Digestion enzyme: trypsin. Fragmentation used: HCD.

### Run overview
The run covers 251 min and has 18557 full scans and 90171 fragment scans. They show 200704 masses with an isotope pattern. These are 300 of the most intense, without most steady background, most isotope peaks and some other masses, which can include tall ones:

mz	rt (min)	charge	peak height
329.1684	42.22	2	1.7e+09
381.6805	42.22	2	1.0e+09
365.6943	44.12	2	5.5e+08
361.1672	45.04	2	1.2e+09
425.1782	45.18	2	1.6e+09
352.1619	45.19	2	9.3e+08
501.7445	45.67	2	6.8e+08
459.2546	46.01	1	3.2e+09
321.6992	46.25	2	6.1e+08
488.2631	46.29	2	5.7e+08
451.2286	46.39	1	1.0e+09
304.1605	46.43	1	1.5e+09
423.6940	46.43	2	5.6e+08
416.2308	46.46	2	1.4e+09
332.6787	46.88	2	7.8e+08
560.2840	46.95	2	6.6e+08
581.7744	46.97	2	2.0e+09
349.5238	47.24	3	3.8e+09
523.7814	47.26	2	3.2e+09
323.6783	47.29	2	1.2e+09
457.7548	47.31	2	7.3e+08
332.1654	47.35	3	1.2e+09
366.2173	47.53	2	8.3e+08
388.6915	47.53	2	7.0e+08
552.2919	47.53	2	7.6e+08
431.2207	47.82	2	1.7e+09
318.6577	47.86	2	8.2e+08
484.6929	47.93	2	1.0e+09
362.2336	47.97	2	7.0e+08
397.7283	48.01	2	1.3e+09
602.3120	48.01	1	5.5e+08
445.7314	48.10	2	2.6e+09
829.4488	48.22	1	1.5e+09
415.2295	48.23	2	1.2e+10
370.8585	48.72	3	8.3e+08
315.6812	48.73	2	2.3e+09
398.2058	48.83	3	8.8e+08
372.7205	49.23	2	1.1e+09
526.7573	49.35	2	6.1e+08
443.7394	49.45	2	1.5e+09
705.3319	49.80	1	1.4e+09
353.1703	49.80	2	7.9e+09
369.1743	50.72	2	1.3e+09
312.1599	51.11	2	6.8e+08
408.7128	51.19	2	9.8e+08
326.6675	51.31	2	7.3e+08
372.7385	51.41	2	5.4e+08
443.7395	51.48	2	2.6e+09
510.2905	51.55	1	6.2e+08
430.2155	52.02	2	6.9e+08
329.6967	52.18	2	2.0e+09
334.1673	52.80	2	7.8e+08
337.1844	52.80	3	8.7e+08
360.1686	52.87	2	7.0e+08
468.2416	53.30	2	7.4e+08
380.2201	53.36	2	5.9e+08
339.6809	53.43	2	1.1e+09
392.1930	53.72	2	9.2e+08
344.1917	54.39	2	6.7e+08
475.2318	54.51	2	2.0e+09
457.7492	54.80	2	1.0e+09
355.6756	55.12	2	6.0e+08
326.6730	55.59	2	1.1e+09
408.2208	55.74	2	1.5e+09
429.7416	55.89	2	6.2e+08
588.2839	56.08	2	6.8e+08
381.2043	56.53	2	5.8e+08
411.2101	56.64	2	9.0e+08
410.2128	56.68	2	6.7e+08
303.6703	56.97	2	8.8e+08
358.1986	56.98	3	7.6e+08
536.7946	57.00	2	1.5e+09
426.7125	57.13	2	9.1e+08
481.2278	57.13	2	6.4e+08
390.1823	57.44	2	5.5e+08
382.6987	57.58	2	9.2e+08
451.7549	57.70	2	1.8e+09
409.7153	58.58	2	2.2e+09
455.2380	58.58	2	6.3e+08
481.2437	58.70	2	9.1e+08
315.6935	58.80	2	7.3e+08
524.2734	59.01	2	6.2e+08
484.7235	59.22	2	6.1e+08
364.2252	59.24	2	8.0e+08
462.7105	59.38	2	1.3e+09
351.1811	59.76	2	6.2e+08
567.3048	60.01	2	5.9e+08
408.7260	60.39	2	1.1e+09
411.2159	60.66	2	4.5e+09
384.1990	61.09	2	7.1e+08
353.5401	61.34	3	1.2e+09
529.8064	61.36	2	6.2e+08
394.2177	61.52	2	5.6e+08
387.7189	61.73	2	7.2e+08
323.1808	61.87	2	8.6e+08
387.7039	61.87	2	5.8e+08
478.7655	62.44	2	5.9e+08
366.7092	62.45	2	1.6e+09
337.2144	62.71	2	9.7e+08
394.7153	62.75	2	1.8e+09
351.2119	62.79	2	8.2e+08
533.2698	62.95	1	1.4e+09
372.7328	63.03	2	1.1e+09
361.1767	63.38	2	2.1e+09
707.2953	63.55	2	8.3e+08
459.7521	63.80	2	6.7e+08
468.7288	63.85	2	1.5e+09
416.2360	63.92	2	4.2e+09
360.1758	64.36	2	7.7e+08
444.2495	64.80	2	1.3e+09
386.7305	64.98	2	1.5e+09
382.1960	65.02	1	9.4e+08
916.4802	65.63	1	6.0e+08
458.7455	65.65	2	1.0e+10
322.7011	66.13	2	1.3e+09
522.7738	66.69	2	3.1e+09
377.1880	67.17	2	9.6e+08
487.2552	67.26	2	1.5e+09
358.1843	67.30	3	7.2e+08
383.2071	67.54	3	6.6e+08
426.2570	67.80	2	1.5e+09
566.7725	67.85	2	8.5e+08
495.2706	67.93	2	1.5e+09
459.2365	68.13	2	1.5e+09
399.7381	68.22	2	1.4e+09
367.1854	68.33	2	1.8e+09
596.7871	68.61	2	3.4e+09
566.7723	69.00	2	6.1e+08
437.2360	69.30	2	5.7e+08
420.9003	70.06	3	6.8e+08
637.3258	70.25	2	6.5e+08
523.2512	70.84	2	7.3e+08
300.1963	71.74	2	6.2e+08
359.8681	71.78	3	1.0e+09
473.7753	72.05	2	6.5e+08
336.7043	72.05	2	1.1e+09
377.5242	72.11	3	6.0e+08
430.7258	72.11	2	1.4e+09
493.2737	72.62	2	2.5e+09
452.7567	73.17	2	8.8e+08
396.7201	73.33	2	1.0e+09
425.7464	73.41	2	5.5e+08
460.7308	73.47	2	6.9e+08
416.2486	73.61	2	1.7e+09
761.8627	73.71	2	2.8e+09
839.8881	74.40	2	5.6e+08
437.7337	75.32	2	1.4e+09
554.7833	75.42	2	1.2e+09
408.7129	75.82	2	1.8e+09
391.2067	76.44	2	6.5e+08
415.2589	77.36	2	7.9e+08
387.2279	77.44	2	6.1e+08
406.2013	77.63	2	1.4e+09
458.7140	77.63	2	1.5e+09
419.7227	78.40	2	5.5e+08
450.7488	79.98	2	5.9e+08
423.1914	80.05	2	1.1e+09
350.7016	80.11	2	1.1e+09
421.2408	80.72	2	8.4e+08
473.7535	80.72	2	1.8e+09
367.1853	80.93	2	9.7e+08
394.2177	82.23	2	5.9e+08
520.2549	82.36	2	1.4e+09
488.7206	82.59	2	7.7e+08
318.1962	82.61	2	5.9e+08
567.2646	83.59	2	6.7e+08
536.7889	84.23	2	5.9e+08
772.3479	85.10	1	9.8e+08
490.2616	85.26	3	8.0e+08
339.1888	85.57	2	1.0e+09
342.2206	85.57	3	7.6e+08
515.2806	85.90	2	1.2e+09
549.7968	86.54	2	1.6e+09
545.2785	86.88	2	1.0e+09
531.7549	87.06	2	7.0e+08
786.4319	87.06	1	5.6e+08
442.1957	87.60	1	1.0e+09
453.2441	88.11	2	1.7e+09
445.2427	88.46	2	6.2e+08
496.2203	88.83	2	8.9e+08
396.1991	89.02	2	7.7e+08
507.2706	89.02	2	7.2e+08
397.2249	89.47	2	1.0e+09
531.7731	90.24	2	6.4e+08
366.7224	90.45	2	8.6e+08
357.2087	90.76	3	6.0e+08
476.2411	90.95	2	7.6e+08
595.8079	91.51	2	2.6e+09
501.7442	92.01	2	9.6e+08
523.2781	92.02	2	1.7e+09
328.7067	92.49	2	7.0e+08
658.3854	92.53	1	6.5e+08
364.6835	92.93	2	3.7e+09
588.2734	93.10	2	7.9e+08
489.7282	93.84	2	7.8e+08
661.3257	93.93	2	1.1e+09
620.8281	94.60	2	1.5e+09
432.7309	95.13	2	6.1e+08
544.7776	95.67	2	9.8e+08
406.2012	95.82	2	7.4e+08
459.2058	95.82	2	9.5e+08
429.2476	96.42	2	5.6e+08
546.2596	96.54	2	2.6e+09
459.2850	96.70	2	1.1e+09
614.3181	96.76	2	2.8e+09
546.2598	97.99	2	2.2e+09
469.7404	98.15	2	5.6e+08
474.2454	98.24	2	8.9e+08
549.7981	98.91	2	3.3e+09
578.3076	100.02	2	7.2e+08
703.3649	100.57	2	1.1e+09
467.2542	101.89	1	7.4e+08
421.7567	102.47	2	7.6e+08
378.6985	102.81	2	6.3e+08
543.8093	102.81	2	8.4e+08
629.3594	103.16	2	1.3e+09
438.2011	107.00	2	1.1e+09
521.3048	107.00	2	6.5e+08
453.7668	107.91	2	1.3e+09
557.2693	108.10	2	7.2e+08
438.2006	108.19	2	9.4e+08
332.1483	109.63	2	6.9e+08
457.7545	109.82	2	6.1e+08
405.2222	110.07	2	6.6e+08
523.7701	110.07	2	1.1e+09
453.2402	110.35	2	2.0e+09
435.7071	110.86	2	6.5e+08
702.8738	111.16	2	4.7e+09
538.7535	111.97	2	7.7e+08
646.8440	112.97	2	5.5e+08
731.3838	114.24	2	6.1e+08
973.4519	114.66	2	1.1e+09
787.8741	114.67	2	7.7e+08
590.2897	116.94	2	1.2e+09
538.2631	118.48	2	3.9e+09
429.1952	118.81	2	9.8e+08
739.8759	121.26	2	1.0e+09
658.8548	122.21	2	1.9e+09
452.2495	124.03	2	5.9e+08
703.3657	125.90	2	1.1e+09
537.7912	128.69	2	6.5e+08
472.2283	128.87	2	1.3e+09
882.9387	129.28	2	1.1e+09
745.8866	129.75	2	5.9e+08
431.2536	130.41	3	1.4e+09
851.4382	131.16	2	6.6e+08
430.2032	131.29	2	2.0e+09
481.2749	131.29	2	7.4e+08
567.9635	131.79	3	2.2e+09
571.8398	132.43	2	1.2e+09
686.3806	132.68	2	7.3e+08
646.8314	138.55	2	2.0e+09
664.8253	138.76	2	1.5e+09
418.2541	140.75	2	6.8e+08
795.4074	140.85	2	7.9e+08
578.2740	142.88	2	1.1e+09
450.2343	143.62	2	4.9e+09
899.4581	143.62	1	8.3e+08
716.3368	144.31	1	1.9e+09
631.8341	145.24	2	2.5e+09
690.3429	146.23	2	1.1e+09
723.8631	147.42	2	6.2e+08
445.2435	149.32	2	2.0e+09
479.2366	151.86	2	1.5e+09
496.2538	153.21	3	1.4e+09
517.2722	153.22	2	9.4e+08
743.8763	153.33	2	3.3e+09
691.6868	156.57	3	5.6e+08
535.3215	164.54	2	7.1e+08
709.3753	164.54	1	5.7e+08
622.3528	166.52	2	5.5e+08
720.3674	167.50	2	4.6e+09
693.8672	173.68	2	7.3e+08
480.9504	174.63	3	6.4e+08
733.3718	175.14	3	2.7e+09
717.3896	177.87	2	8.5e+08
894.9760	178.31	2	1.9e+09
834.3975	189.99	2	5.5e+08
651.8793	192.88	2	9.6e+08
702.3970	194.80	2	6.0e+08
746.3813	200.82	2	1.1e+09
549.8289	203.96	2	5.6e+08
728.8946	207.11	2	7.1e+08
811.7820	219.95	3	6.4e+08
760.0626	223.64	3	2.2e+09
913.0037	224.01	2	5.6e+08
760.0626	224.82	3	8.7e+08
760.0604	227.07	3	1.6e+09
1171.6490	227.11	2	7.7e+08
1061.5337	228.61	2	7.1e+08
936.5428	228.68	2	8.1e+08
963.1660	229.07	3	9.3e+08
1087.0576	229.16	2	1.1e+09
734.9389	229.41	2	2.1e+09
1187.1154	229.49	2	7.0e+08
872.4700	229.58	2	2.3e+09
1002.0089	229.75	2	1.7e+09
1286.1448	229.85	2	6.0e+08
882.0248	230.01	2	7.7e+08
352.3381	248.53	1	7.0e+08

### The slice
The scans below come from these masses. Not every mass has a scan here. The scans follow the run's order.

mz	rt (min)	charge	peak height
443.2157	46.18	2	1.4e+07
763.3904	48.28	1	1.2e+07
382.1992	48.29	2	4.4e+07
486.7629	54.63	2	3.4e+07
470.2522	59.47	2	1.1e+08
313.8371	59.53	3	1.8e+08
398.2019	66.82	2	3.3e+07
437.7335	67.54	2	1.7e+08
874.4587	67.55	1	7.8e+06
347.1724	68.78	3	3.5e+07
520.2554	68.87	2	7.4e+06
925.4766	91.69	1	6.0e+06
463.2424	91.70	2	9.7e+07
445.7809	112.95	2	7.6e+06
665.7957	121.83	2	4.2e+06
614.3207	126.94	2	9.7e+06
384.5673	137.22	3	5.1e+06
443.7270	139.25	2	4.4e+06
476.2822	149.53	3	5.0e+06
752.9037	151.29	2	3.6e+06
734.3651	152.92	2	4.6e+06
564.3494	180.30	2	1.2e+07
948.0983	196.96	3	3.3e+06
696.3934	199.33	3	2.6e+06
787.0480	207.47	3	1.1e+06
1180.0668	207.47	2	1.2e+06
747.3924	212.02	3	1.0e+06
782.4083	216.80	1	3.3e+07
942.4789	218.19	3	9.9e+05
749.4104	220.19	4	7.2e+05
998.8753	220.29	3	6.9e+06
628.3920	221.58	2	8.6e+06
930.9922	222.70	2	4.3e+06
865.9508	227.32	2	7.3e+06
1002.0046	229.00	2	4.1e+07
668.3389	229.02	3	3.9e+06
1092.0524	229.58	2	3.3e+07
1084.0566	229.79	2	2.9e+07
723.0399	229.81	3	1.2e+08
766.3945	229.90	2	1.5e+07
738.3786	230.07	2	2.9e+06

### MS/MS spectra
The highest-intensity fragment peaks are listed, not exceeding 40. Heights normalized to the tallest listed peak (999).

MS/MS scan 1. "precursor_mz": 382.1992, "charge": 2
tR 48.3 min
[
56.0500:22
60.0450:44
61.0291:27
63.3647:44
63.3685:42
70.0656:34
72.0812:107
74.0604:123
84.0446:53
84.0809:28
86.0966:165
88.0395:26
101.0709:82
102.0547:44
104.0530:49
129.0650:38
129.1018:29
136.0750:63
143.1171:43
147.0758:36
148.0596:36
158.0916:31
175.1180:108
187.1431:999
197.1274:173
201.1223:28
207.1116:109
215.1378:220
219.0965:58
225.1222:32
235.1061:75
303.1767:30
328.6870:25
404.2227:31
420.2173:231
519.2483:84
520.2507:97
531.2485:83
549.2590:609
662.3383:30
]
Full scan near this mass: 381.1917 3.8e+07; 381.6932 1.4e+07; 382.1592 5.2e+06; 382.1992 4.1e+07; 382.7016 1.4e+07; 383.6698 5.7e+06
Call: TLEGTSR
Confidence in the match: 99%
Peak assignments: 60.0450 [immonium S], 74.0604 [a1], 84.0446 [immonium E-H2O], 86.0966 [immonium L/I], 102.0547 [immonium E], 158.0916 [y1-NH3], 175.1180 [y1], 187.1431 [a2], 197.1274 [b2-H2O], 215.1378 [b2], 420.2173 [y4], 531.2485 [y5-H2O], 549.2590 [y5], 662.3383 [y6]

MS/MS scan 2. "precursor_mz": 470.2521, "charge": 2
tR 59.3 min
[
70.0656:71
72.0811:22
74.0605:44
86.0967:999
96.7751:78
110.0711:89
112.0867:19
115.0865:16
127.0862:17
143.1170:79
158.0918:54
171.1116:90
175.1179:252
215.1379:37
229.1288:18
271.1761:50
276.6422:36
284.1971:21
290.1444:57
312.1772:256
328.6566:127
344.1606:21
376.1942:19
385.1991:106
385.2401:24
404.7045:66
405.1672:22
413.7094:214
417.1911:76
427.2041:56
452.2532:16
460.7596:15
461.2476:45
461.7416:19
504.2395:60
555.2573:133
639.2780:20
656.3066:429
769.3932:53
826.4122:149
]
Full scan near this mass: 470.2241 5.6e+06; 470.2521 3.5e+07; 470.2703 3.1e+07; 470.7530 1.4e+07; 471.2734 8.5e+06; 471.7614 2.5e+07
Call: LGITQDHR
Confidence in the match: 99%
Peak assignments: 74.0605 [immonium T], 86.0967 [immonium L/I], 110.0711 [immonium H], 112.0867 [immonium R-NH3], 143.1170 [a2], 158.0918 [y1-NH3], 171.1116 [b2], 175.1179 [y1], 215.1379 [IT internal], 284.1971 [b3], 312.1772 [y2], 328.6566 [y5^2], 376.1942 [y6-H2O^2], 385.1991 [y6^2], 385.2401 [b4], 404.7045 [y7-H2O^2], 413.7094 [y7^2], 427.2041 [y3], 461.2476 [precursor-H2O^2], 461.7416 [precursor-NH3^2], 555.2573 [y4], 639.2780 [y5-NH3], 656.3066 [y5], 769.3932 [y6], 826.4122 [y7]

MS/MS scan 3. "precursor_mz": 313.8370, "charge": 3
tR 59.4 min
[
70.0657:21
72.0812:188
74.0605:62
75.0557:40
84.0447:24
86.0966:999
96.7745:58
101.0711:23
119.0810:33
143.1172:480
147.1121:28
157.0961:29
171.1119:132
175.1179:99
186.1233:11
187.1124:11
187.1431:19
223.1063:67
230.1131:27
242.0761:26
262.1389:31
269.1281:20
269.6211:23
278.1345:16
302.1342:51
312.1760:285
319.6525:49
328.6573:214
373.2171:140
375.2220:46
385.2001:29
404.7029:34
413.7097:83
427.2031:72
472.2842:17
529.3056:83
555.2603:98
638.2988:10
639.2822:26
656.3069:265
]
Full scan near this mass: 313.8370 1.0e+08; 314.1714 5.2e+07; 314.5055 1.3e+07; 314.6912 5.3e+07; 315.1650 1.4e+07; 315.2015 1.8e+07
The same neutral mass as scan 2, in a different charge state and at about the same time. Recurring here: scan 2's y1, y2, y3, y4, y5, y5^2, y6^2 and y7^2.
Call: LGITQDHR
Confidence in the match: 99%
Peak assignments: 74.0605 [immonium T], 84.0447 [immonium Q-NH3], 86.0966 [immonium L/I], 101.0711 [immonium Q], 143.1172 [a2], 171.1119 [b2], 175.1179 [y1], 230.1131 [TQ internal], 269.1281 [y4-H2O^2], 269.6211 [y4-NH3^2], 278.1345 [y4^2], 312.1760 [y2], 319.6525 [y5-H2O^2], 328.6573 [y5^2], 385.2001 [y6^2], 404.7029 [y7-H2O^2], 413.7097 [y7^2], 427.2031 [y3], 555.2603 [y4], 638.2988 [y5-H2O], 639.2822 [y5-NH3], 656.3069 [y5]

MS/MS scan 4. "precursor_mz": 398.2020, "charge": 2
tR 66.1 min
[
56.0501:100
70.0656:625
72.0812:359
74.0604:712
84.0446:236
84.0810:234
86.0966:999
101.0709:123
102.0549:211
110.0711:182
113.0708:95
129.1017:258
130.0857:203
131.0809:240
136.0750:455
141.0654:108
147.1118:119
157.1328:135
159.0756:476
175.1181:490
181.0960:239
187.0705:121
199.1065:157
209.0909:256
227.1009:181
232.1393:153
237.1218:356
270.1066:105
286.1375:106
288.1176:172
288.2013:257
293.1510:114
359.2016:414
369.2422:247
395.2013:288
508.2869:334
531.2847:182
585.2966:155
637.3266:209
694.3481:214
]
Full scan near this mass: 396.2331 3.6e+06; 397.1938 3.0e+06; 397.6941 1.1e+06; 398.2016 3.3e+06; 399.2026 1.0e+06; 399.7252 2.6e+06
Call: TGELYGR
Confidence in the match: 99%
Peak assignments: 74.0604 [a1], 84.0446 [immonium E-H2O], 86.0966 [immonium L/I], 102.0549 [immonium E], 131.0809 [a2], 136.0750 [immonium Y], 141.0654 [b2-H2O], 159.0756 [b2], 175.1181 [y1], 187.0705 [GE internal], 232.1393 [y2], 270.1066 [b3-H2O], 288.1176 [b3], 395.2013 [y3], 508.2869 [y4], 637.3266 [y5], 694.3481 [y6]

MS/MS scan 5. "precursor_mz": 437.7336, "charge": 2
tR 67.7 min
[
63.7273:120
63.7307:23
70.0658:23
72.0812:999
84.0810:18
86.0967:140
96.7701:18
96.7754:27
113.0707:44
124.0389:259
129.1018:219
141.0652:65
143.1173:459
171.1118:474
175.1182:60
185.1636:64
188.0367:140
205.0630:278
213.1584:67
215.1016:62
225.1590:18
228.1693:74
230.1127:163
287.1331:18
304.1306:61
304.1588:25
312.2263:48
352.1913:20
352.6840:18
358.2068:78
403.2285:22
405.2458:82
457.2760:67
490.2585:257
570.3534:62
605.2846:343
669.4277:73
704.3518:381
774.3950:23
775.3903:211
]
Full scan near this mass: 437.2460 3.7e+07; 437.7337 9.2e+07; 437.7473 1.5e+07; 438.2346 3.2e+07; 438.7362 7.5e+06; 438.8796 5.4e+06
Call: VAVDSVER
Confidence in the match: 99%
Peak assignments: 72.0812 [immonium V], 143.1173 [a2], 171.1118 [b2], 175.1182 [y1], 215.1016 [VD internal], 287.1331 [y2-NH3], 304.1588 [y2], 352.6840 [y6^2], 403.2285 [y3], 490.2585 [y4], 605.2846 [y5], 704.3518 [y6], 775.3903 [y7]

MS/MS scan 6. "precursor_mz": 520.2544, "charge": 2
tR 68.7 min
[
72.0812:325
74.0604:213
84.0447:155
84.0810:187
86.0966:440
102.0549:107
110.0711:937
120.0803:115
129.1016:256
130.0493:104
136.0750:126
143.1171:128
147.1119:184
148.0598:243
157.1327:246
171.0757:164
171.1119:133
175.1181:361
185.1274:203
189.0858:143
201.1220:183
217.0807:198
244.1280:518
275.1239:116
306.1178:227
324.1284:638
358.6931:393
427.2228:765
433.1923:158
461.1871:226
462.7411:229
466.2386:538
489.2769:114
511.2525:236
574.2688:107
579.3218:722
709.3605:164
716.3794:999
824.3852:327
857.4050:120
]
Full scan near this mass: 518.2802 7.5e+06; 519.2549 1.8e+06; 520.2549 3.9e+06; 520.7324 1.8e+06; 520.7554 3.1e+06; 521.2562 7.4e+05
Call: DAHHLGFSR
Confidence in the match: 99%
Peak assignments: 86.0966 [immonium L/I], 110.0711 [immonium H], 120.0803 [immonium F], 143.1171 [LG-CO internal], 171.1119 [LG internal], 175.1181 [y1], 275.1239 [HH internal], 306.1178 [b3-H2O], 324.1284 [b3], 358.6931 [y6^2], 427.2228 [y7^2], 433.1923 [a4], 461.1871 [b4], 462.7411 [y8^2], 466.2386 [y4], 511.2525 [precursor-H2O^2], 574.2688 [b5], 579.3218 [y5], 716.3794 [y6]

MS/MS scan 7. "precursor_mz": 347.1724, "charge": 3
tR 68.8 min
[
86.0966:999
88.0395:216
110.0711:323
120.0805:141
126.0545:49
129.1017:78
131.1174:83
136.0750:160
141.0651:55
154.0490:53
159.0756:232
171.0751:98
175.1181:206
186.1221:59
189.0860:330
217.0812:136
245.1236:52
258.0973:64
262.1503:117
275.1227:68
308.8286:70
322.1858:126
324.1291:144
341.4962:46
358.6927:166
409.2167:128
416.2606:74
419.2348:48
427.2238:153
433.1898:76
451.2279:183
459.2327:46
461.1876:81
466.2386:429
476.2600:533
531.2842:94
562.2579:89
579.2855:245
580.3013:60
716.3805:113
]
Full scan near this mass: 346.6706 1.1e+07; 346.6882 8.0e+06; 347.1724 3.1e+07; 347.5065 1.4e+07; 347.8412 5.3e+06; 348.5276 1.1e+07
The same neutral mass as scan 6, in a different charge state and at about the same time. Shared peaks include scan 6's b3, b4, y1, y4, y6, y6^2 and y7^2.
Call: DAHHLGFSR
Confidence in the match: 99%
Peak assignments: 86.0966 [immonium L/I], 88.0395 [a1], 110.0711 [immonium H], 120.0805 [immonium F], 159.0756 [a2], 175.1181 [y1], 245.1236 [y2-NH3], 262.1503 [y2], 275.1227 [HH internal], 308.8286 [y8^3], 324.1291 [b3], 341.4962 [precursor-NH3^3], 358.6927 [y6^2], 409.2167 [y3], 427.2238 [y7^2], 433.1898 [a4], 461.1876 [b4], 466.2386 [y4], 716.3805 [y6]

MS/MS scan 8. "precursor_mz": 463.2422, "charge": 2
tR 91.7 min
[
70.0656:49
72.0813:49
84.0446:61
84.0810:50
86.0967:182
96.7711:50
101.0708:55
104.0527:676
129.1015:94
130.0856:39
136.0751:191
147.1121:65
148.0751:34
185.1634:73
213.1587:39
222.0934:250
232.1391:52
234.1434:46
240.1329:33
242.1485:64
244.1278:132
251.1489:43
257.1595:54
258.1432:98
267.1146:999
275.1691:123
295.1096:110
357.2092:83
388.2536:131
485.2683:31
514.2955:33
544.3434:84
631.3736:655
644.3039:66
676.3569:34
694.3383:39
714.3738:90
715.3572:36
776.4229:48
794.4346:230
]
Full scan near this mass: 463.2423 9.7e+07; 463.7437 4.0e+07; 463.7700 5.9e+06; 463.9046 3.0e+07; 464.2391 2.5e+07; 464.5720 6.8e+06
Call: MYSGVLQK
Confidence in the match: 99%
Peak assignments: 72.0813 [immonium V], 84.0446 [immonium Q-NH3], 84.0810 [immonium K-NH3], 86.0967 [immonium L/I], 101.0708 [immonium Q], 104.0527 [immonium M], 129.1015 [y1-H2O], 130.0856 [y1-NH3], 136.0751 [immonium Y], 147.1121 [y1], 185.1634 [VL-CO internal], 213.1587 [VL internal], 242.1485 [LQ internal], 244.1278 [SGV internal], 257.1595 [y2-H2O], 258.1432 [y2-NH3], 267.1146 [a2], 275.1691 [y2], 295.1096 [b2], 357.2092 [SGVL internal], 388.2536 [y3], 544.3434 [y5], 631.3736 [y6], 776.4229 [y7-H2O], 794.4346 [y7]

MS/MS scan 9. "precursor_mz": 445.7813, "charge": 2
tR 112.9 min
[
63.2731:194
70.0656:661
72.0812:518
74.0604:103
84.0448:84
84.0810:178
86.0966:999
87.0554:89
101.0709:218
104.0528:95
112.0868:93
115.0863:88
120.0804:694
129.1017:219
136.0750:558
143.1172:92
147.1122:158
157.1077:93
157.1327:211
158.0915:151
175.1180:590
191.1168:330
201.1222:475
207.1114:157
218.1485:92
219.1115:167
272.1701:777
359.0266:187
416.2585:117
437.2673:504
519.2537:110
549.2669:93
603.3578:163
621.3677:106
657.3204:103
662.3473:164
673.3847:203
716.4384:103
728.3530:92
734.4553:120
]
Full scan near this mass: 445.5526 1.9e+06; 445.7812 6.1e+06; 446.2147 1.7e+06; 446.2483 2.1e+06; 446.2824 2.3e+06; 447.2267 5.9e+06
Call: RLLGYLR
Confidence in the match: 98%
Peak assignments: 86.0966 [immonium L/I], 112.0868 [immonium R-NH3], 136.0750 [immonium Y], 157.1077 [y1-H2O], 158.0915 [y1-NH3], 175.1180 [y1], 437.2673 [precursor-NH3^2], 603.3578 [b5], 621.3677 [y5], 716.4384 [b6], 734.4553 [y6]

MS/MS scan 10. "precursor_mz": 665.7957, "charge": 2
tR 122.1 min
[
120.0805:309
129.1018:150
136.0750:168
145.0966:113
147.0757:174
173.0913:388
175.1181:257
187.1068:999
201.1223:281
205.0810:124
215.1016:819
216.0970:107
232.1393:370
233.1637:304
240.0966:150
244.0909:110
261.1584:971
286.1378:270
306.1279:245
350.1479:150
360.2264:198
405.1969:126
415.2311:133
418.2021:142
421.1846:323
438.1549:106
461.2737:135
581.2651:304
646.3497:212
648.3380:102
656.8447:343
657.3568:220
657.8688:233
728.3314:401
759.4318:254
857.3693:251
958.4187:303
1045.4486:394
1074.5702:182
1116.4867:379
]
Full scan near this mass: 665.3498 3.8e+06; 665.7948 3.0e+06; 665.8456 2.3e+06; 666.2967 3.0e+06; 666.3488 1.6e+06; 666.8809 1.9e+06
Call: DVASTEFYADGR
Confidence in the match: 99%
Peak assignments: 120.0805 [immonium F], 136.0750 [immonium Y], 175.1181 [y1], 187.1068 [a2], 215.1016 [b2], 232.1393 [y2], 244.0909 [ADG internal], 286.1378 [b3], 418.2021 [y4], 581.2651 [y5], 728.3314 [y6], 857.3693 [y7], 958.4187 [y8], 1045.4486 [y9], 1116.4867 [y10]

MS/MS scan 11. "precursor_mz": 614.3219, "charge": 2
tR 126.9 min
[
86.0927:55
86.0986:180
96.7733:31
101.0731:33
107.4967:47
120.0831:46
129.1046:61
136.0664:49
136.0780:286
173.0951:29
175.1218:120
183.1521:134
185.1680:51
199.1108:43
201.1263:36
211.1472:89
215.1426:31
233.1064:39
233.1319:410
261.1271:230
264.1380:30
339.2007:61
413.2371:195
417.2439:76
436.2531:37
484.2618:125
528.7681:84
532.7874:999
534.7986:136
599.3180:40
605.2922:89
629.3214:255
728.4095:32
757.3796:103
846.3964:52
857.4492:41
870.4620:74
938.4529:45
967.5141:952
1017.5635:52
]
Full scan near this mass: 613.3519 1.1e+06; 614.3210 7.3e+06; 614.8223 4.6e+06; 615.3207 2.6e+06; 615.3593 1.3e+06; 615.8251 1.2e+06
Call: YPPLQPDLER
Confidence in the match: 99%
Peak assignments: 339.2007 [PLQ internal], 417.2439 [y3], 436.2531 [PPLQ internal], 484.2618 [y8^2], 532.7874 [y9^2], 599.3180 [b5], 629.3214 [y5], 757.3796 [y6], 870.4620 [y7], 967.5141 [y8]

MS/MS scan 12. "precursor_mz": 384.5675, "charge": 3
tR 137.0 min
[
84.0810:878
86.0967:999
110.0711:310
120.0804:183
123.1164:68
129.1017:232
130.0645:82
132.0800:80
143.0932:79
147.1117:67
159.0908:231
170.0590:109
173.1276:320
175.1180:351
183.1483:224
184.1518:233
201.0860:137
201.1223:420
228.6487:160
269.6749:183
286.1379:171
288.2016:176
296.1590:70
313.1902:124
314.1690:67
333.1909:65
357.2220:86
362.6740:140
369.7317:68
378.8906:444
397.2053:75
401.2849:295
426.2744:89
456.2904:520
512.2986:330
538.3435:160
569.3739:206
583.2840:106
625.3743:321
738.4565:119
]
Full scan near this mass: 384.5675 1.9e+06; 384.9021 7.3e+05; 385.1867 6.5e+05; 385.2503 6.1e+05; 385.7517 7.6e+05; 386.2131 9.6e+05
Call: KGDLLSHLIR
Confidence in the match: 99%
Peak assignments: 84.0810 [immonium K-NH3], 86.0967 [immonium L/I], 110.0711 [immonium H], 173.1276 [LS-CO internal], 175.1180 [y1], 201.1223 [LS internal], 269.6749 [y4^2], 286.1379 [GDL internal], 288.2016 [y2], 313.1902 [y5^2], 369.7317 [y6^2], 378.8906 [precursor-NH3^3], 397.2053 [b4-NH3], 401.2849 [y3], 426.2744 [y7^2], 512.2986 [y9^2], 538.3435 [y4], 625.3743 [y5], 738.4565 [y6]

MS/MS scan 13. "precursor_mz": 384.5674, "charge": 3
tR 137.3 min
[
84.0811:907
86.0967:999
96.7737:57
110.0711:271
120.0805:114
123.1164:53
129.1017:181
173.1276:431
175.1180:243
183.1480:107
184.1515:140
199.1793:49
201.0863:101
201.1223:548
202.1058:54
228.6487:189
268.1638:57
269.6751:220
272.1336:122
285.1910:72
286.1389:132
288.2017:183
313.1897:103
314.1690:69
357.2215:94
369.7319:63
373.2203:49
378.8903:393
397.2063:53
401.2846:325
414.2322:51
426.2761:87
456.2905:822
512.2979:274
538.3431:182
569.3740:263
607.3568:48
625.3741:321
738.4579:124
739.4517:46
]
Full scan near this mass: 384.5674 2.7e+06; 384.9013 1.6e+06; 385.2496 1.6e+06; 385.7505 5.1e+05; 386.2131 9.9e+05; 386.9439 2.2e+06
The same precursor as scan 12 and at about the same time. The peaks in common include that scan's y4, y4^2, y5, y5^2, y6, y6^2, y7^2 and y9^2.
Call: KGDLLSHLIR
Confidence in the match: 99%
Peak assignments: 84.0811 [immonium K-NH3], 86.0967 [immonium L/I], 110.0711 [immonium H], 173.1276 [LS-CO internal], 175.1180 [y1], 201.1223 [LS internal], 269.6751 [y4^2], 286.1389 [GDL internal], 288.2017 [y2], 313.1897 [y5^2], 369.7319 [y6^2], 378.8903 [precursor-NH3^3], 397.2063 [b4-NH3], 401.2846 [y3], 414.2322 [b4], 426.2761 [y7^2], 512.2979 [y9^2], 538.3431 [y4], 625.3741 [y5], 738.4579 [y6]

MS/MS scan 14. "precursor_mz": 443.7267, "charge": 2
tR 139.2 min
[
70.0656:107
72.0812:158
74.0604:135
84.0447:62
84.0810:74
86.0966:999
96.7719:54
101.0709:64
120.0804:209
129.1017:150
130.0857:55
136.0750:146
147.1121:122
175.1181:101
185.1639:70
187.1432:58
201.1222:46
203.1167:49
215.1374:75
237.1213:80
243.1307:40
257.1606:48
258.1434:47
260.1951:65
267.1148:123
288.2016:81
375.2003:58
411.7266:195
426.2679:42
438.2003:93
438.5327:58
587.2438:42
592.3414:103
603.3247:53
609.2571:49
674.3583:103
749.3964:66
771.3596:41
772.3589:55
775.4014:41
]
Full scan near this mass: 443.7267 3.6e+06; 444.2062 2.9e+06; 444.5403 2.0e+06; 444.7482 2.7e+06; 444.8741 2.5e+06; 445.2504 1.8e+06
Call: none found

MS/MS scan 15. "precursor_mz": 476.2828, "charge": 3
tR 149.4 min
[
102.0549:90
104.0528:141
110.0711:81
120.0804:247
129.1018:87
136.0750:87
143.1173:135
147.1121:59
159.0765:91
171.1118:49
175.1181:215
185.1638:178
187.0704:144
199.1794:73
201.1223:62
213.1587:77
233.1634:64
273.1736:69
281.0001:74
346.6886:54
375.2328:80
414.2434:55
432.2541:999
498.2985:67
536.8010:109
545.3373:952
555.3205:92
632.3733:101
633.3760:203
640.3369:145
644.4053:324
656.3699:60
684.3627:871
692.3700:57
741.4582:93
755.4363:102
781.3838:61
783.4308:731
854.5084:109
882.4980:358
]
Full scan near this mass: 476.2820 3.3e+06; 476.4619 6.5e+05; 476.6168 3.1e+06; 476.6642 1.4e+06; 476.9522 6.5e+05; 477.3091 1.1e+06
Call: RLEVGEVVLGTVR
Confidence in the match: 99%
Peak assignments: 102.0549 [immonium E], 143.1173 [LG-CO internal], 159.0765 [GT internal], 171.1118 [LG internal], 175.1181 [y1], 185.1638 [VL-CO internal], 187.0704 [GE internal], 201.1223 [TV internal], 213.1587 [VL internal], 273.1736 [y5^2], 375.2328 [y3], 414.2434 [y4-H2O], 432.2541 [y4], 498.2985 [b4], 545.3373 [y5], 555.3205 [b5], 644.4053 [y6], 656.3699 [a6], 684.3627 [b6], 755.4363 [a7], 783.4308 [b7], 854.5084 [y8-H2O], 882.4980 [b8]

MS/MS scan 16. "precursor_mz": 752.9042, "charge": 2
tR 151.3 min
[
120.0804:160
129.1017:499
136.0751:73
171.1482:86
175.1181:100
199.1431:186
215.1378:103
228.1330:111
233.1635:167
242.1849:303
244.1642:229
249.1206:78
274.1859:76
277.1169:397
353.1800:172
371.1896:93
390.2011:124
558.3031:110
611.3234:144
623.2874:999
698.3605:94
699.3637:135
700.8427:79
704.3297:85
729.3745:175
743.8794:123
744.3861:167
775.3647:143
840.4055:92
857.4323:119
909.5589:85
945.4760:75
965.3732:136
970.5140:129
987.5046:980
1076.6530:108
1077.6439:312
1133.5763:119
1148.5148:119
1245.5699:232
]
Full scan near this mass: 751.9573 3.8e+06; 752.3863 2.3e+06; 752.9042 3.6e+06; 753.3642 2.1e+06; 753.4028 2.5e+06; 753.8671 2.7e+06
Call: FQ(deam)LKPSTIADEVR
Confidence in the match: 70%
Could also be: none of these 30%
Peak assignments: 120.0804 [immonium F], 175.1181 [y1], 249.1206 [a2], 274.1859 [y2], 277.1169 [b2], 390.2011 [b3], 558.3031 [y10^2], 744.3861 [precursor-NH3^2], 970.5140 [b9-NH3], 987.5046 [y9]

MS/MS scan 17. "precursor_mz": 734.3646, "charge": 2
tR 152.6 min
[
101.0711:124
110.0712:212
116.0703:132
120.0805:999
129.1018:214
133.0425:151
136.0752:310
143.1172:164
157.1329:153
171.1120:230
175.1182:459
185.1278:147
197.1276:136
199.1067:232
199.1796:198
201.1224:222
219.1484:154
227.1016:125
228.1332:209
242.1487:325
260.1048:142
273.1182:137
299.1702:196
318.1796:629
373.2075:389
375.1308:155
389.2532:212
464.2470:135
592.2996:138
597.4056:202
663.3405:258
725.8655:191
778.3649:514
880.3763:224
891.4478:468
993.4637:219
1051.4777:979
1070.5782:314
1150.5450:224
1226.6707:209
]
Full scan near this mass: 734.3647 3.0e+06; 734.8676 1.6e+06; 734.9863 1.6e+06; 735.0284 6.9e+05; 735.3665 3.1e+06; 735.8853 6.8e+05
Call: LGFVC(cam)LDAQSTTR
Confidence in the match: 99%
Peak assignments: 101.0711 [immonium Q], 120.0805 [immonium F], 133.0425 [immonium C(cam)], 143.1172 [a2], 171.1120 [b2], 175.1182 [y1], 260.1048 [VC(cam) internal], 318.1796 [b3], 464.2470 [y4], 592.2996 [y5], 663.3405 [y6], 778.3649 [y7], 891.4478 [y8], 1051.4777 [y9], 1150.5450 [y10]

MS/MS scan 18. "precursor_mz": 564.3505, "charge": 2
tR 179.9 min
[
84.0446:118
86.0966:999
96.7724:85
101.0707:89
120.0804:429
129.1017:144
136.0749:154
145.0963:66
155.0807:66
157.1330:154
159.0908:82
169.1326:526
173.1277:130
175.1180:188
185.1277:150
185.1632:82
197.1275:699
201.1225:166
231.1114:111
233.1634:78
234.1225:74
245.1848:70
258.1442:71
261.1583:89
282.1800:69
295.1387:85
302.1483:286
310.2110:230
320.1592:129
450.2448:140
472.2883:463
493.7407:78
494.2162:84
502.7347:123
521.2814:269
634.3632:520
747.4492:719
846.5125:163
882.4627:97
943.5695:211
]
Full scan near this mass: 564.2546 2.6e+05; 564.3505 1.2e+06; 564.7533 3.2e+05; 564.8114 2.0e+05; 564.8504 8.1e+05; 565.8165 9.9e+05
Call: LAPVILAFQR
Confidence in the match: 99%
Peak assignments: 84.0446 [immonium Q-NH3], 86.0966 [immonium L/I], 101.0707 [immonium Q], 120.0804 [immonium F], 157.1330 [a2], 169.1326 [PV-CO internal], 175.1180 [y1], 185.1277 [b2], 197.1275 [PV internal], 282.1800 [b3], 310.2110 [PVI internal], 450.2448 [y3], 472.2883 [y8^2], 521.2814 [y4], 634.3632 [y5], 747.4492 [y6], 846.5125 [y7], 943.5695 [y8]

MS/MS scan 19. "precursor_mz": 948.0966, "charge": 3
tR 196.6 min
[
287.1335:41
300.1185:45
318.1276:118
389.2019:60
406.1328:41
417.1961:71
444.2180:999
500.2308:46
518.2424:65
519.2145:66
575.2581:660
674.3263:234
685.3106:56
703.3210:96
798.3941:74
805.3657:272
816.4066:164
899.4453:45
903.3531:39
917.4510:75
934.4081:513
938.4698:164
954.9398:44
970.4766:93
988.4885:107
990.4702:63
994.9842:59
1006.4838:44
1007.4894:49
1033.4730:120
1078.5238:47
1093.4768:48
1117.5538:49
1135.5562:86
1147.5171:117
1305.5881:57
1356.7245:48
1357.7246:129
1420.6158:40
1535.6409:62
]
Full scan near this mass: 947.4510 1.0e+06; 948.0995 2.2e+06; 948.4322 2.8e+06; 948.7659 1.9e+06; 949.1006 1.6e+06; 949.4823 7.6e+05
Call: not identified

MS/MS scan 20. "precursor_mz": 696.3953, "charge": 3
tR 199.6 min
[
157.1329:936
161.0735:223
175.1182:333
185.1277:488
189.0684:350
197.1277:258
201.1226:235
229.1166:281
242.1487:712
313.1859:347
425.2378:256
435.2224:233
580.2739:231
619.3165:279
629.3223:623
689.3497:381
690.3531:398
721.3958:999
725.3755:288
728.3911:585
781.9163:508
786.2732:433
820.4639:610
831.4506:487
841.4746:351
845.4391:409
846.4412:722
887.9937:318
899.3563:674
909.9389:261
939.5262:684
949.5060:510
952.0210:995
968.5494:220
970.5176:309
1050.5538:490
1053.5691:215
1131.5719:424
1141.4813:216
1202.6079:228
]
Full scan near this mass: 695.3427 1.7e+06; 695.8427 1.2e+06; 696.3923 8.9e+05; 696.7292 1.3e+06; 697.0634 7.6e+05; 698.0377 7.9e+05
Call: ALGALVITASHNPPEWLGLK
Confidence in the match: 90%
Peak assignments: 157.1329 [a2], 185.1277 [b2], 242.1487 [b3], 313.1859 [b4], 725.3755 [y13^2], 728.3911 [y6-NH3], 781.9163 [y14^2], 831.4506 [y15^2], 887.9937 [y16^2], 939.5262 [y8], 952.0210 [y18^2], 1053.5691 [y9]

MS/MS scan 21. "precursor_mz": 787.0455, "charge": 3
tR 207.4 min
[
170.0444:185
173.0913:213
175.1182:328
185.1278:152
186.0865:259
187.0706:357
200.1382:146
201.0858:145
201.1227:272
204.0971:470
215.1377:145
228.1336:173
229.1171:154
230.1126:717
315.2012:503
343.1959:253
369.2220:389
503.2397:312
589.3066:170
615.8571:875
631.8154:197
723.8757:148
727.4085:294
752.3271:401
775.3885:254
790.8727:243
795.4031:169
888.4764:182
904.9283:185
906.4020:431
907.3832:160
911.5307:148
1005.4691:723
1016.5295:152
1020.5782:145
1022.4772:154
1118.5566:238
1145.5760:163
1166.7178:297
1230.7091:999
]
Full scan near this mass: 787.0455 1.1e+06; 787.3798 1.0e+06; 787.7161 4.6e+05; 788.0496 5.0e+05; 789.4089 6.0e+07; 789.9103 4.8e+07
Call: ANHGISGDPGVIANNYIDYAINA
Confidence in the match: 90%
Peak assignments: 186.0865 [b2], 187.0706 [y2-NH3], 204.0971 [y2], 503.2397 [b11^2], 752.3271 [b8], 790.8727 [b16^2], 904.9283 [b18^2], 906.4020 [b10], 1005.4691 [b11], 1118.5566 [b12]

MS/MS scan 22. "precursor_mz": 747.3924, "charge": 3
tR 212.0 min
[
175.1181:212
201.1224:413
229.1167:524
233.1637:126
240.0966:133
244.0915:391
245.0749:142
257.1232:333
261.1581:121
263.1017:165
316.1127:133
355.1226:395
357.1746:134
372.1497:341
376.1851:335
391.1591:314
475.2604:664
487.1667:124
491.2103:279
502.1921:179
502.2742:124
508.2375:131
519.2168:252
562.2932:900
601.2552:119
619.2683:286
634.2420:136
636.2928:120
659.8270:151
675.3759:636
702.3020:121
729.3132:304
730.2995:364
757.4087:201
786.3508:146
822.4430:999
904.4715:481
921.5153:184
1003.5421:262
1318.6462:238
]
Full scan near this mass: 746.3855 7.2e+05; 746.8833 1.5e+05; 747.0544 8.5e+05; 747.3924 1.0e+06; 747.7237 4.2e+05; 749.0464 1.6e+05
Call: AVDKTELMIADEVFLSGTAAR isolated at M+3
Confidence in the match: 90%
Peak assignments: 175.1181 [y1], 316.1127 [ADE internal], 376.1851 [EVF internal], 475.2604 [y5], 491.2103 [DEVF internal], 562.2932 [y6], 675.3759 [y7], 757.4087 [b7], 822.4430 [y8], 921.5153 [y9]

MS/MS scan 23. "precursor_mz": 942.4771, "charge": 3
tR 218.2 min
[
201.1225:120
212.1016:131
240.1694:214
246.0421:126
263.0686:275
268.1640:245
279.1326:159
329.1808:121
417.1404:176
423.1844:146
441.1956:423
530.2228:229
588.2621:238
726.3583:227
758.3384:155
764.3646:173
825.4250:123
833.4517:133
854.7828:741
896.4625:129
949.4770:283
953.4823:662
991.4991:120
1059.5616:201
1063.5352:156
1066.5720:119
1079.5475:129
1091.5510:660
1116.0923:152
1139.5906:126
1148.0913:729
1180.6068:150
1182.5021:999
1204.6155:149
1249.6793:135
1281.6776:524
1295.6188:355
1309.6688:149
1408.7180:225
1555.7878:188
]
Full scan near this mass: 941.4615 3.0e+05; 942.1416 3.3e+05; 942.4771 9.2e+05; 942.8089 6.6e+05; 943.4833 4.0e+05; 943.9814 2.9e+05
Call: DMPGIIGQLGSLLGEHNVNIASM(ox)QVGR isolated at M+3
Confidence in the match: 40%
Could also be: DMPGIIGQ(deam)LGSLLGEHNVNIASM(ox)QVGR isolated at M+2 20%; none of these 40%
The extra dalton could be deamidation or an isotope peak.
Peak assignments (best match): 764.3646 [y7], 949.4770 [y18^2], 991.4991 [y9], 1204.6155 [y11]

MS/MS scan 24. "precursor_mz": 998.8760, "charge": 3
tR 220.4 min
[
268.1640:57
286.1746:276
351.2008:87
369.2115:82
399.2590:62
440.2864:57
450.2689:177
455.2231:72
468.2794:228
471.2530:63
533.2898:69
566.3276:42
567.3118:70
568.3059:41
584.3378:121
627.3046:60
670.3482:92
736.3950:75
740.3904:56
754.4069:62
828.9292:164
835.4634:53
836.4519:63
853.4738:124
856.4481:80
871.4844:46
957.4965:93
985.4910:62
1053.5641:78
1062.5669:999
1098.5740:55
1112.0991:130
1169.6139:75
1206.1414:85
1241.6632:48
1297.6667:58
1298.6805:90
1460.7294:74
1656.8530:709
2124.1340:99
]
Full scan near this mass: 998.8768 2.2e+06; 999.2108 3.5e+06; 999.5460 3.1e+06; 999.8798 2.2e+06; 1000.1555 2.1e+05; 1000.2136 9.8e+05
Call: TAIINASTVPIGTVPVYQALESVHGSIEK
Confidence in the match: 99%
Peak assignments: 268.1640 [b3-H2O], 286.1746 [b3], 369.2115 [PIGT internal], 399.2590 [b4], 468.2794 [PIGTV internal], 533.2898 [y5], 566.3276 [b6-H2O], 567.3118 [b6-NH3], 584.3378 [b6], 670.3482 [y6], 754.4069 [b8-H2O], 828.9292 [y15^2], 853.4738 [b9-H2O], 856.4481 [y8], 871.4844 [b9], 957.4965 [y18^2], 985.4910 [y9], 1053.5641 [y20-H2O^2], 1062.5669 [y20^2], 1098.5740 [y10], 1112.0991 [y21^2], 1169.6139 [y11], 1206.1414 [y23^2], 1241.6632 [y24^2], 1297.6667 [y12], 1298.6805 [y25^2], 1460.7294 [y13], 1656.8530 [y15], 2124.1340 [y20]

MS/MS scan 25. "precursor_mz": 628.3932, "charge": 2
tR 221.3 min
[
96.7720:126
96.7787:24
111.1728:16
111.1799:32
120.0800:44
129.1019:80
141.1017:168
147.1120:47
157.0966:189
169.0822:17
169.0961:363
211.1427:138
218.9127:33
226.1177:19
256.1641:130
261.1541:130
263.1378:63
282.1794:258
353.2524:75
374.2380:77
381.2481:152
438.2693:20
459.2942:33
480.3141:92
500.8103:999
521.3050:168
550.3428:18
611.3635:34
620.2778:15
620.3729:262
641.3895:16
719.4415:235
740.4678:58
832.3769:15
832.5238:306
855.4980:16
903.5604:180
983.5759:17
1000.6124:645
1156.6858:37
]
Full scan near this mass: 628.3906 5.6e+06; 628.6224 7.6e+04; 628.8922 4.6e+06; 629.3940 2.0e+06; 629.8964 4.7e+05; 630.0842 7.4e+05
Call: VGVPALVVFLNK
Confidence in the match: 99%
Peak assignments: 120.0800 [immonium F], 129.1019 [a2], 141.1017 [PA-CO internal], 147.1120 [y1], 157.0966 [b2], 169.0961 [PA internal], 256.1641 [b3], 261.1541 [y2], 282.1794 [PAL internal], 374.2380 [y3], 381.2481 [VPAL internal], 459.2942 [LVVF internal], 480.3141 [PALVV internal], 500.8103 [y9^2], 521.3050 [y4], 550.3428 [y10^2], 620.3729 [y5], 719.4415 [y6], 832.5238 [y7], 903.5604 [y8], 1000.6124 [y9]

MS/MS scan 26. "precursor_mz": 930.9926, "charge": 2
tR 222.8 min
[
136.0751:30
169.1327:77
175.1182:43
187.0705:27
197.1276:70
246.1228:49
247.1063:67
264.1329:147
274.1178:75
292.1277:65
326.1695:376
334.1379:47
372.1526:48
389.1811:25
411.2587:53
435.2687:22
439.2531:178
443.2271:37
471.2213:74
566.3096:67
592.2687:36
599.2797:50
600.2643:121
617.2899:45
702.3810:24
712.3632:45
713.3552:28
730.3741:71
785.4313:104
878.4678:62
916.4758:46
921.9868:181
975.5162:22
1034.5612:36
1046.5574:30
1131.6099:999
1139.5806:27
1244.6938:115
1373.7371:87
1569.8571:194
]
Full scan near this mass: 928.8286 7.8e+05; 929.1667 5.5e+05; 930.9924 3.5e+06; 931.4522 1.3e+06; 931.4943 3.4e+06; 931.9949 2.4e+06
Call: QYPVEIPGVSNLEFLR
Confidence in the match: 99%
Peak assignments: 136.0751 [immonium Y], 169.1327 [PV-CO internal], 175.1182 [y1], 197.1276 [PV internal], 264.1329 [a2], 274.1178 [b2-H2O], 292.1277 [b2], 326.1695 [PVE internal], 372.1526 [b3-NH3], 389.1811 [b3], 435.2687 [y3], 439.2531 [PVEI internal], 471.2213 [b4-NH3], 566.3096 [y10^2], 599.2797 [b5-H2O], 600.2643 [b5-NH3], 617.2899 [b5], 702.3810 [a6], 712.3632 [b6-H2O], 730.3741 [b6], 785.4313 [y14^2], 878.4678 [y7], 921.9868 [precursor-H2O^2], 1034.5612 [y9], 1131.6099 [y10], 1244.6938 [y11], 1373.7371 [y12], 1569.8571 [y14]

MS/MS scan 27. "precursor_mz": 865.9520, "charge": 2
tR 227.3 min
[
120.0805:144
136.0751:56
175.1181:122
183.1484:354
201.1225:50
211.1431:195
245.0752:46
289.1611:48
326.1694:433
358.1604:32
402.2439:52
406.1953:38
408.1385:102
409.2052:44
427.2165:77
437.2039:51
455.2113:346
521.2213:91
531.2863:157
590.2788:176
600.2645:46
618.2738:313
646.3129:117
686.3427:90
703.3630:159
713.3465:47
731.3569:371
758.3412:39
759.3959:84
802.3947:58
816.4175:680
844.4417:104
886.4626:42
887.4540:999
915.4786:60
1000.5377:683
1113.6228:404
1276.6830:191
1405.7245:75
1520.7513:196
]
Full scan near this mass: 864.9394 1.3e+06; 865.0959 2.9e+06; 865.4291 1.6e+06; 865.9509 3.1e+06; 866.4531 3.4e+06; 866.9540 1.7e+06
Call: PLDEYLIAGLDEINR
Confidence in the match: 99%
Peak assignments: 136.0751 [immonium Y], 175.1181 [y1], 183.1484 [a2], 211.1431 [b2], 245.0752 [DE internal], 289.1611 [y2], 326.1694 [b3], 358.1604 [LDE internal], 402.2439 [y3], 406.1953 [EYL internal], 408.1385 [DEY internal], 427.2165 [a4], 437.2039 [b4-H2O], 455.2113 [b4], 521.2213 [LDEY internal], 531.2863 [y4], 590.2788 [a5], 600.2645 [b5-H2O], 618.2738 [b5], 646.3129 [y5], 703.3630 [y12^2], 713.3465 [b6-H2O], 731.3569 [b6], 759.3959 [y6], 816.4175 [y7], 844.4417 [b7], 887.4540 [y8], 915.4786 [b8], 1000.5377 [y9], 1113.6228 [y10], 1276.6830 [y11], 1405.7245 [y12], 1520.7513 [y13]

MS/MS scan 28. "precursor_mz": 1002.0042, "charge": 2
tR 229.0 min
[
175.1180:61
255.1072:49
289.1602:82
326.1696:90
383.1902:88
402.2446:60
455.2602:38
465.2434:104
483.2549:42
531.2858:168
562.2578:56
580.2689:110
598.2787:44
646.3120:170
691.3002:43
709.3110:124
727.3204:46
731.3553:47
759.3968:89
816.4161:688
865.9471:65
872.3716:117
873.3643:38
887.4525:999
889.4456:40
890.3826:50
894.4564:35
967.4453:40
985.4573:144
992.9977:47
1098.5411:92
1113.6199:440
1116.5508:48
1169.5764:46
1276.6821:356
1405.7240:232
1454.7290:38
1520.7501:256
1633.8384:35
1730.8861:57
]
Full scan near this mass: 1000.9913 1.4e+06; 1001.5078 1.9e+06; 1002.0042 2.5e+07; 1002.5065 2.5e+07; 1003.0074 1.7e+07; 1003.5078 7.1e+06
Compared with scan 27, this peptide measures about 272.10 Da heavier. Recurring here: that scan's y5, y6, y7, y8, y10, y11, y12 and y13. Moved by the same mass: scan 27's b2 to 483.2549 (b6 here), b3 to 598.2787 (b7 here), b4 to 727.3204 (b8 here), b5 to 890.3826 (b9 here), b7 to 1116.5508 (b11 here).
Call: GGTGPLDEYLIAGLDEINR
Confidence in the match: 99%
Peak assignments: 175.1180 [y1], 255.1072 [b4-H2O], 289.1602 [y2], 326.1696 [PLD internal], 383.1902 [GPLD internal], 402.2446 [y3], 455.2602 [a6], 465.2434 [b6-H2O], 483.2549 [b6], 531.2858 [y4], 580.2689 [b7-H2O], 598.2787 [b7], 646.3120 [y5], 709.3110 [b8-H2O], 727.3204 [b8], 731.3553 [PLDEYL internal], 759.3968 [y6], 816.4161 [y7], 865.9471 [y15^2], 872.3716 [b9-H2O], 887.4525 [y8], 890.3826 [b9], 894.4564 [y16^2], 985.4573 [b10-H2O], 992.9977 [precursor-H2O^2], 1098.5411 [b11-H2O], 1113.6199 [y10], 1116.5508 [b11], 1169.5764 [b12-H2O], 1276.6821 [y11], 1405.7240 [y12], 1520.7501 [y13], 1633.8384 [y14], 1730.8861 [y15]

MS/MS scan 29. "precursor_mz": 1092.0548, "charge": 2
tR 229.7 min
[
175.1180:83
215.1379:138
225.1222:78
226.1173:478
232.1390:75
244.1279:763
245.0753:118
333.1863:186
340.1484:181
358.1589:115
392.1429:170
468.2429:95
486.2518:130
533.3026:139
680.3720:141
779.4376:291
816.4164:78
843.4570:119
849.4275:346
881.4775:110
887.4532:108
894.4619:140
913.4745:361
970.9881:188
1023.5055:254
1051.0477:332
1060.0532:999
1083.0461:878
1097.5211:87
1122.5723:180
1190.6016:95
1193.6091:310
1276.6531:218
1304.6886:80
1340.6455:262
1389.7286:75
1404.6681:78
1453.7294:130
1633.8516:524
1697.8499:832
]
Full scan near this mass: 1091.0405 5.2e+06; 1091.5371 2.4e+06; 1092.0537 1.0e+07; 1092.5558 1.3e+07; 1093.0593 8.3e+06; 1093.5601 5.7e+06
Call: EIDKPFLM(ox)AVEDVFSITGR
Confidence in the match: 99%
Peak assignments: 175.1180 [y1], 215.1379 [a2], 225.1222 [b2-H2O], 232.1390 [y2], 244.1279 [DK internal], 245.0753 [ED internal], 333.1863 [y3], 340.1484 [b3-H2O], 358.1589 [b3], 468.2429 [b4-H2O], 486.2518 [b4], 533.3026 [y5], 680.3720 [y6], 779.4376 [y7], 843.4570 [b7], 849.4275 [y15^2], 881.4775 [y16-CH4SO^2], 894.4619 [y8], 913.4745 [y16^2], 970.9881 [y17^2], 1023.5055 [y9], 1060.0532 [precursor-CH4SO^2], 1083.0461 [precursor-H2O^2], 1122.5723 [y10], 1193.6091 [y11], 1276.6531 [y12-CH4SO], 1340.6455 [y12], 1389.7286 [y13-CH4SO], 1404.6681 [b12], 1453.7294 [y13], 1633.8516 [y15-CH4SO], 1697.8499 [y15]

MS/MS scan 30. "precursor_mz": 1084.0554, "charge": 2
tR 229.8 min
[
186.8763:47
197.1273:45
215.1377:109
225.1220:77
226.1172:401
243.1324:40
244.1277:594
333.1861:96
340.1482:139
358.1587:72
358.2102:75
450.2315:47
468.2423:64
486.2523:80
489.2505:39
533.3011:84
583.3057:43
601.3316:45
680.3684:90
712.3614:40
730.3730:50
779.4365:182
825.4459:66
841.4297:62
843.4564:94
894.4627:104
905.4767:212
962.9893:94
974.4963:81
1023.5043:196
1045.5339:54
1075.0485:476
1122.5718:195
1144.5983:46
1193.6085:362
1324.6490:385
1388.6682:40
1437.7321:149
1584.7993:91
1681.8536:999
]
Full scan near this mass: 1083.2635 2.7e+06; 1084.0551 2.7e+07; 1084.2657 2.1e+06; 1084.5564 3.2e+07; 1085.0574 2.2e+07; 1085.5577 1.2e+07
Against scan 29, this peptide measures about 16.00 Da lighter. Recurring here: that scan's y3, y5, y6, y7, y8, y9, y10 and y11. Shifted by that mass, divided by the ion's charge: scan 29's b12 to 1388.6682, y12 to 1324.6490, y13 to 1437.7321, y15 to 1681.8536, y15^2 to 841.4297.
Call: EIDKPFLMAVEDVFSITGR
Confidence in the match: 99%
Peak assignments: 215.1377 [a2], 225.1220 [b2-H2O], 243.1324 [b2], 244.1277 [DK internal], 333.1861 [y3], 340.1482 [b3-H2O], 358.1587 [b3], 358.2102 [PFL internal], 468.2423 [b4-H2O], 486.2523 [b4], 489.2505 [PFLM internal], 533.3011 [y5], 583.3057 [b5], 680.3684 [y6], 712.3614 [b6-H2O], 730.3730 [b6], 779.4365 [y7], 825.4459 [b7-H2O], 841.4297 [y15^2], 843.4564 [b7], 894.4627 [y8], 905.4767 [y16^2], 962.9893 [y17^2], 974.4963 [b8], 1023.5043 [y9], 1045.5339 [b9], 1075.0485 [precursor-H2O^2], 1122.5718 [y10], 1144.5983 [b10], 1193.6085 [y11], 1324.6490 [y12], 1388.6682 [b12], 1437.7321 [y13], 1584.7993 [y14], 1681.8536 [y15]

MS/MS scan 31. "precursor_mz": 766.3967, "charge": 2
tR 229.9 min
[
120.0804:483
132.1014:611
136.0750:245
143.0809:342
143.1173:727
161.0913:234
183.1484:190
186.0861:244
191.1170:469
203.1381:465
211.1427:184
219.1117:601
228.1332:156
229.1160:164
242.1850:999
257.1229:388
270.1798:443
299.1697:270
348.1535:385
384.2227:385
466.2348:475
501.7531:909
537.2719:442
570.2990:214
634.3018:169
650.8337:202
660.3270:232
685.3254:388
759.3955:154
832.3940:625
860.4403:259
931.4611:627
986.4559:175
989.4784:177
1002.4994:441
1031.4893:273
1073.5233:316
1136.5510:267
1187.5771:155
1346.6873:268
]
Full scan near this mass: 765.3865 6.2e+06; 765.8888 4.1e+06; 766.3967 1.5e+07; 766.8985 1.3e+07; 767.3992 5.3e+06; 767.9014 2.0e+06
Call: (cam)-LVNWDFVAANLAAA
Confidence in the match: 70%
Could also be: none of these 30%
Peak assignments: 120.0804 [immonium F], 143.0809 [y2-H2O], 143.1173 [a1], 161.0913 [y2], 186.0861 [AN internal], 228.1332 [NL internal], 242.1850 [a2], 257.1229 [AAN internal], 270.1798 [b2], 299.1697 [ANL internal], 384.2227 [b3], 570.2990 [b4], 685.3254 [b5], 832.3940 [b6], 931.4611 [b7], 1002.4994 [b8], 1187.5771 [b10]

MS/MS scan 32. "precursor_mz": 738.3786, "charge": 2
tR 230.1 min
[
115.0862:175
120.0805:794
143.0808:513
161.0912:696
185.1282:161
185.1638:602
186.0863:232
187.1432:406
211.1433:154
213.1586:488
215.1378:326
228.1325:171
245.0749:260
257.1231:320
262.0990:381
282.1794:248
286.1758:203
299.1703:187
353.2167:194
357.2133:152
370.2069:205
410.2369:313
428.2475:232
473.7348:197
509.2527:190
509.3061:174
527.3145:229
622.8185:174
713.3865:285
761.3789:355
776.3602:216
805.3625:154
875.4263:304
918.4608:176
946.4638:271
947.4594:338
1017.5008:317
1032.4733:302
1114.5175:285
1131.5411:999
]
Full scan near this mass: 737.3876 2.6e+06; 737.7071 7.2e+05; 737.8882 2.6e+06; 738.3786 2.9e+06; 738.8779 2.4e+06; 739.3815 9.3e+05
Call: LVN(deam)WDFVAANLAAA
Confidence in the match: 95%
Peak assignments: 120.0805 [immonium F], 143.0808 [y2-H2O], 161.0912 [y2], 185.1282 [LA internal], 185.1638 [a2], 186.0863 [AN internal], 213.1586 [b2], 228.1325 [NL internal], 257.1231 [AAN internal], 299.1703 [ANL internal], 370.2069 [AANL internal], 776.3602 [b6], 875.4263 [b7], 946.4638 [b8], 1017.5008 [b9], 1114.5175 [b10-NH3], 1131.5411 [b10]

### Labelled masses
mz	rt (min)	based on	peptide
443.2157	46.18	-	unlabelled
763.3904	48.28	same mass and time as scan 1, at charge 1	TLEGTSR
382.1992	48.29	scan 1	TLEGTSR
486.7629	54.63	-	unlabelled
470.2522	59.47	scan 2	LGITQDHR
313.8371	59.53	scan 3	LGITQDHR
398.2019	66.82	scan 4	TGELYGR
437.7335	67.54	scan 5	VAVDSVER
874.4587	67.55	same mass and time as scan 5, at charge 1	VAVDSVER
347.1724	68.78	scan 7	DAHHLGFSR
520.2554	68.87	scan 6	DAHHLGFSR
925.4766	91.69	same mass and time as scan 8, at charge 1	MYSGVLQK
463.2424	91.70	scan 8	MYSGVLQK
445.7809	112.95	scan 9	RLLGYLR
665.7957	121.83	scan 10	DVASTEFYADGR
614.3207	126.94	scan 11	YPPLQPDLER
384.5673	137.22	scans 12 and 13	KGDLLSHLIR
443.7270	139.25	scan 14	unlabelled
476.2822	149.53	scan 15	RLEVGEVVLGTVR
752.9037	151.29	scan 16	FQ(deam)LKPSTIADEVR (uncertain)
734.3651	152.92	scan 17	LGFVC(cam)LDAQSTTR
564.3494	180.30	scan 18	LAPVILAFQR
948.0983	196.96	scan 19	unlabelled
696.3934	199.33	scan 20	ALGALVITASHNPPEWLGLK
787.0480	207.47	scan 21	ANHGISGDPGVIANNYIDYAINA
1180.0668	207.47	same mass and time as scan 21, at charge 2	ANHGISGDPGVIANNYIDYAINA
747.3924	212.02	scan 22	AVDKTELMIADEVFLSGTAAR isolated at M+3
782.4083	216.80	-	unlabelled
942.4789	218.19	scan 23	DMPGIIGQLGSLLGEHNVNIASM(ox)QVGR isolated at M+3 (only a guess)
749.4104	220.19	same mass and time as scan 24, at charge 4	TAIINASTVPIGTVPVYQALESVHGSIEK
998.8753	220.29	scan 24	TAIINASTVPIGTVPVYQALESVHGSIEK
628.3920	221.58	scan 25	VGVPALVVFLNK
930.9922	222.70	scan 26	QYPVEIPGVSNLEFLR
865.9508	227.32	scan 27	PLDEYLIAGLDEINR
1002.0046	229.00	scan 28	GGTGPLDEYLIAGLDEINR
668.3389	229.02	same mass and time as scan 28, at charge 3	GGTGPLDEYLIAGLDEINR
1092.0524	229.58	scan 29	EIDKPFLM(ox)AVEDVFSITGR
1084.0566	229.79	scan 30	EIDKPFLMAVEDVFSITGR
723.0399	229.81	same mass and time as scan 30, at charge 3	EIDKPFLMAVEDVFSITGR
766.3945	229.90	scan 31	(cam)-LVNWDFVAANLAAA (uncertain)
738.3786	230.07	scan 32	LVN(deam)WDFVAANLAAA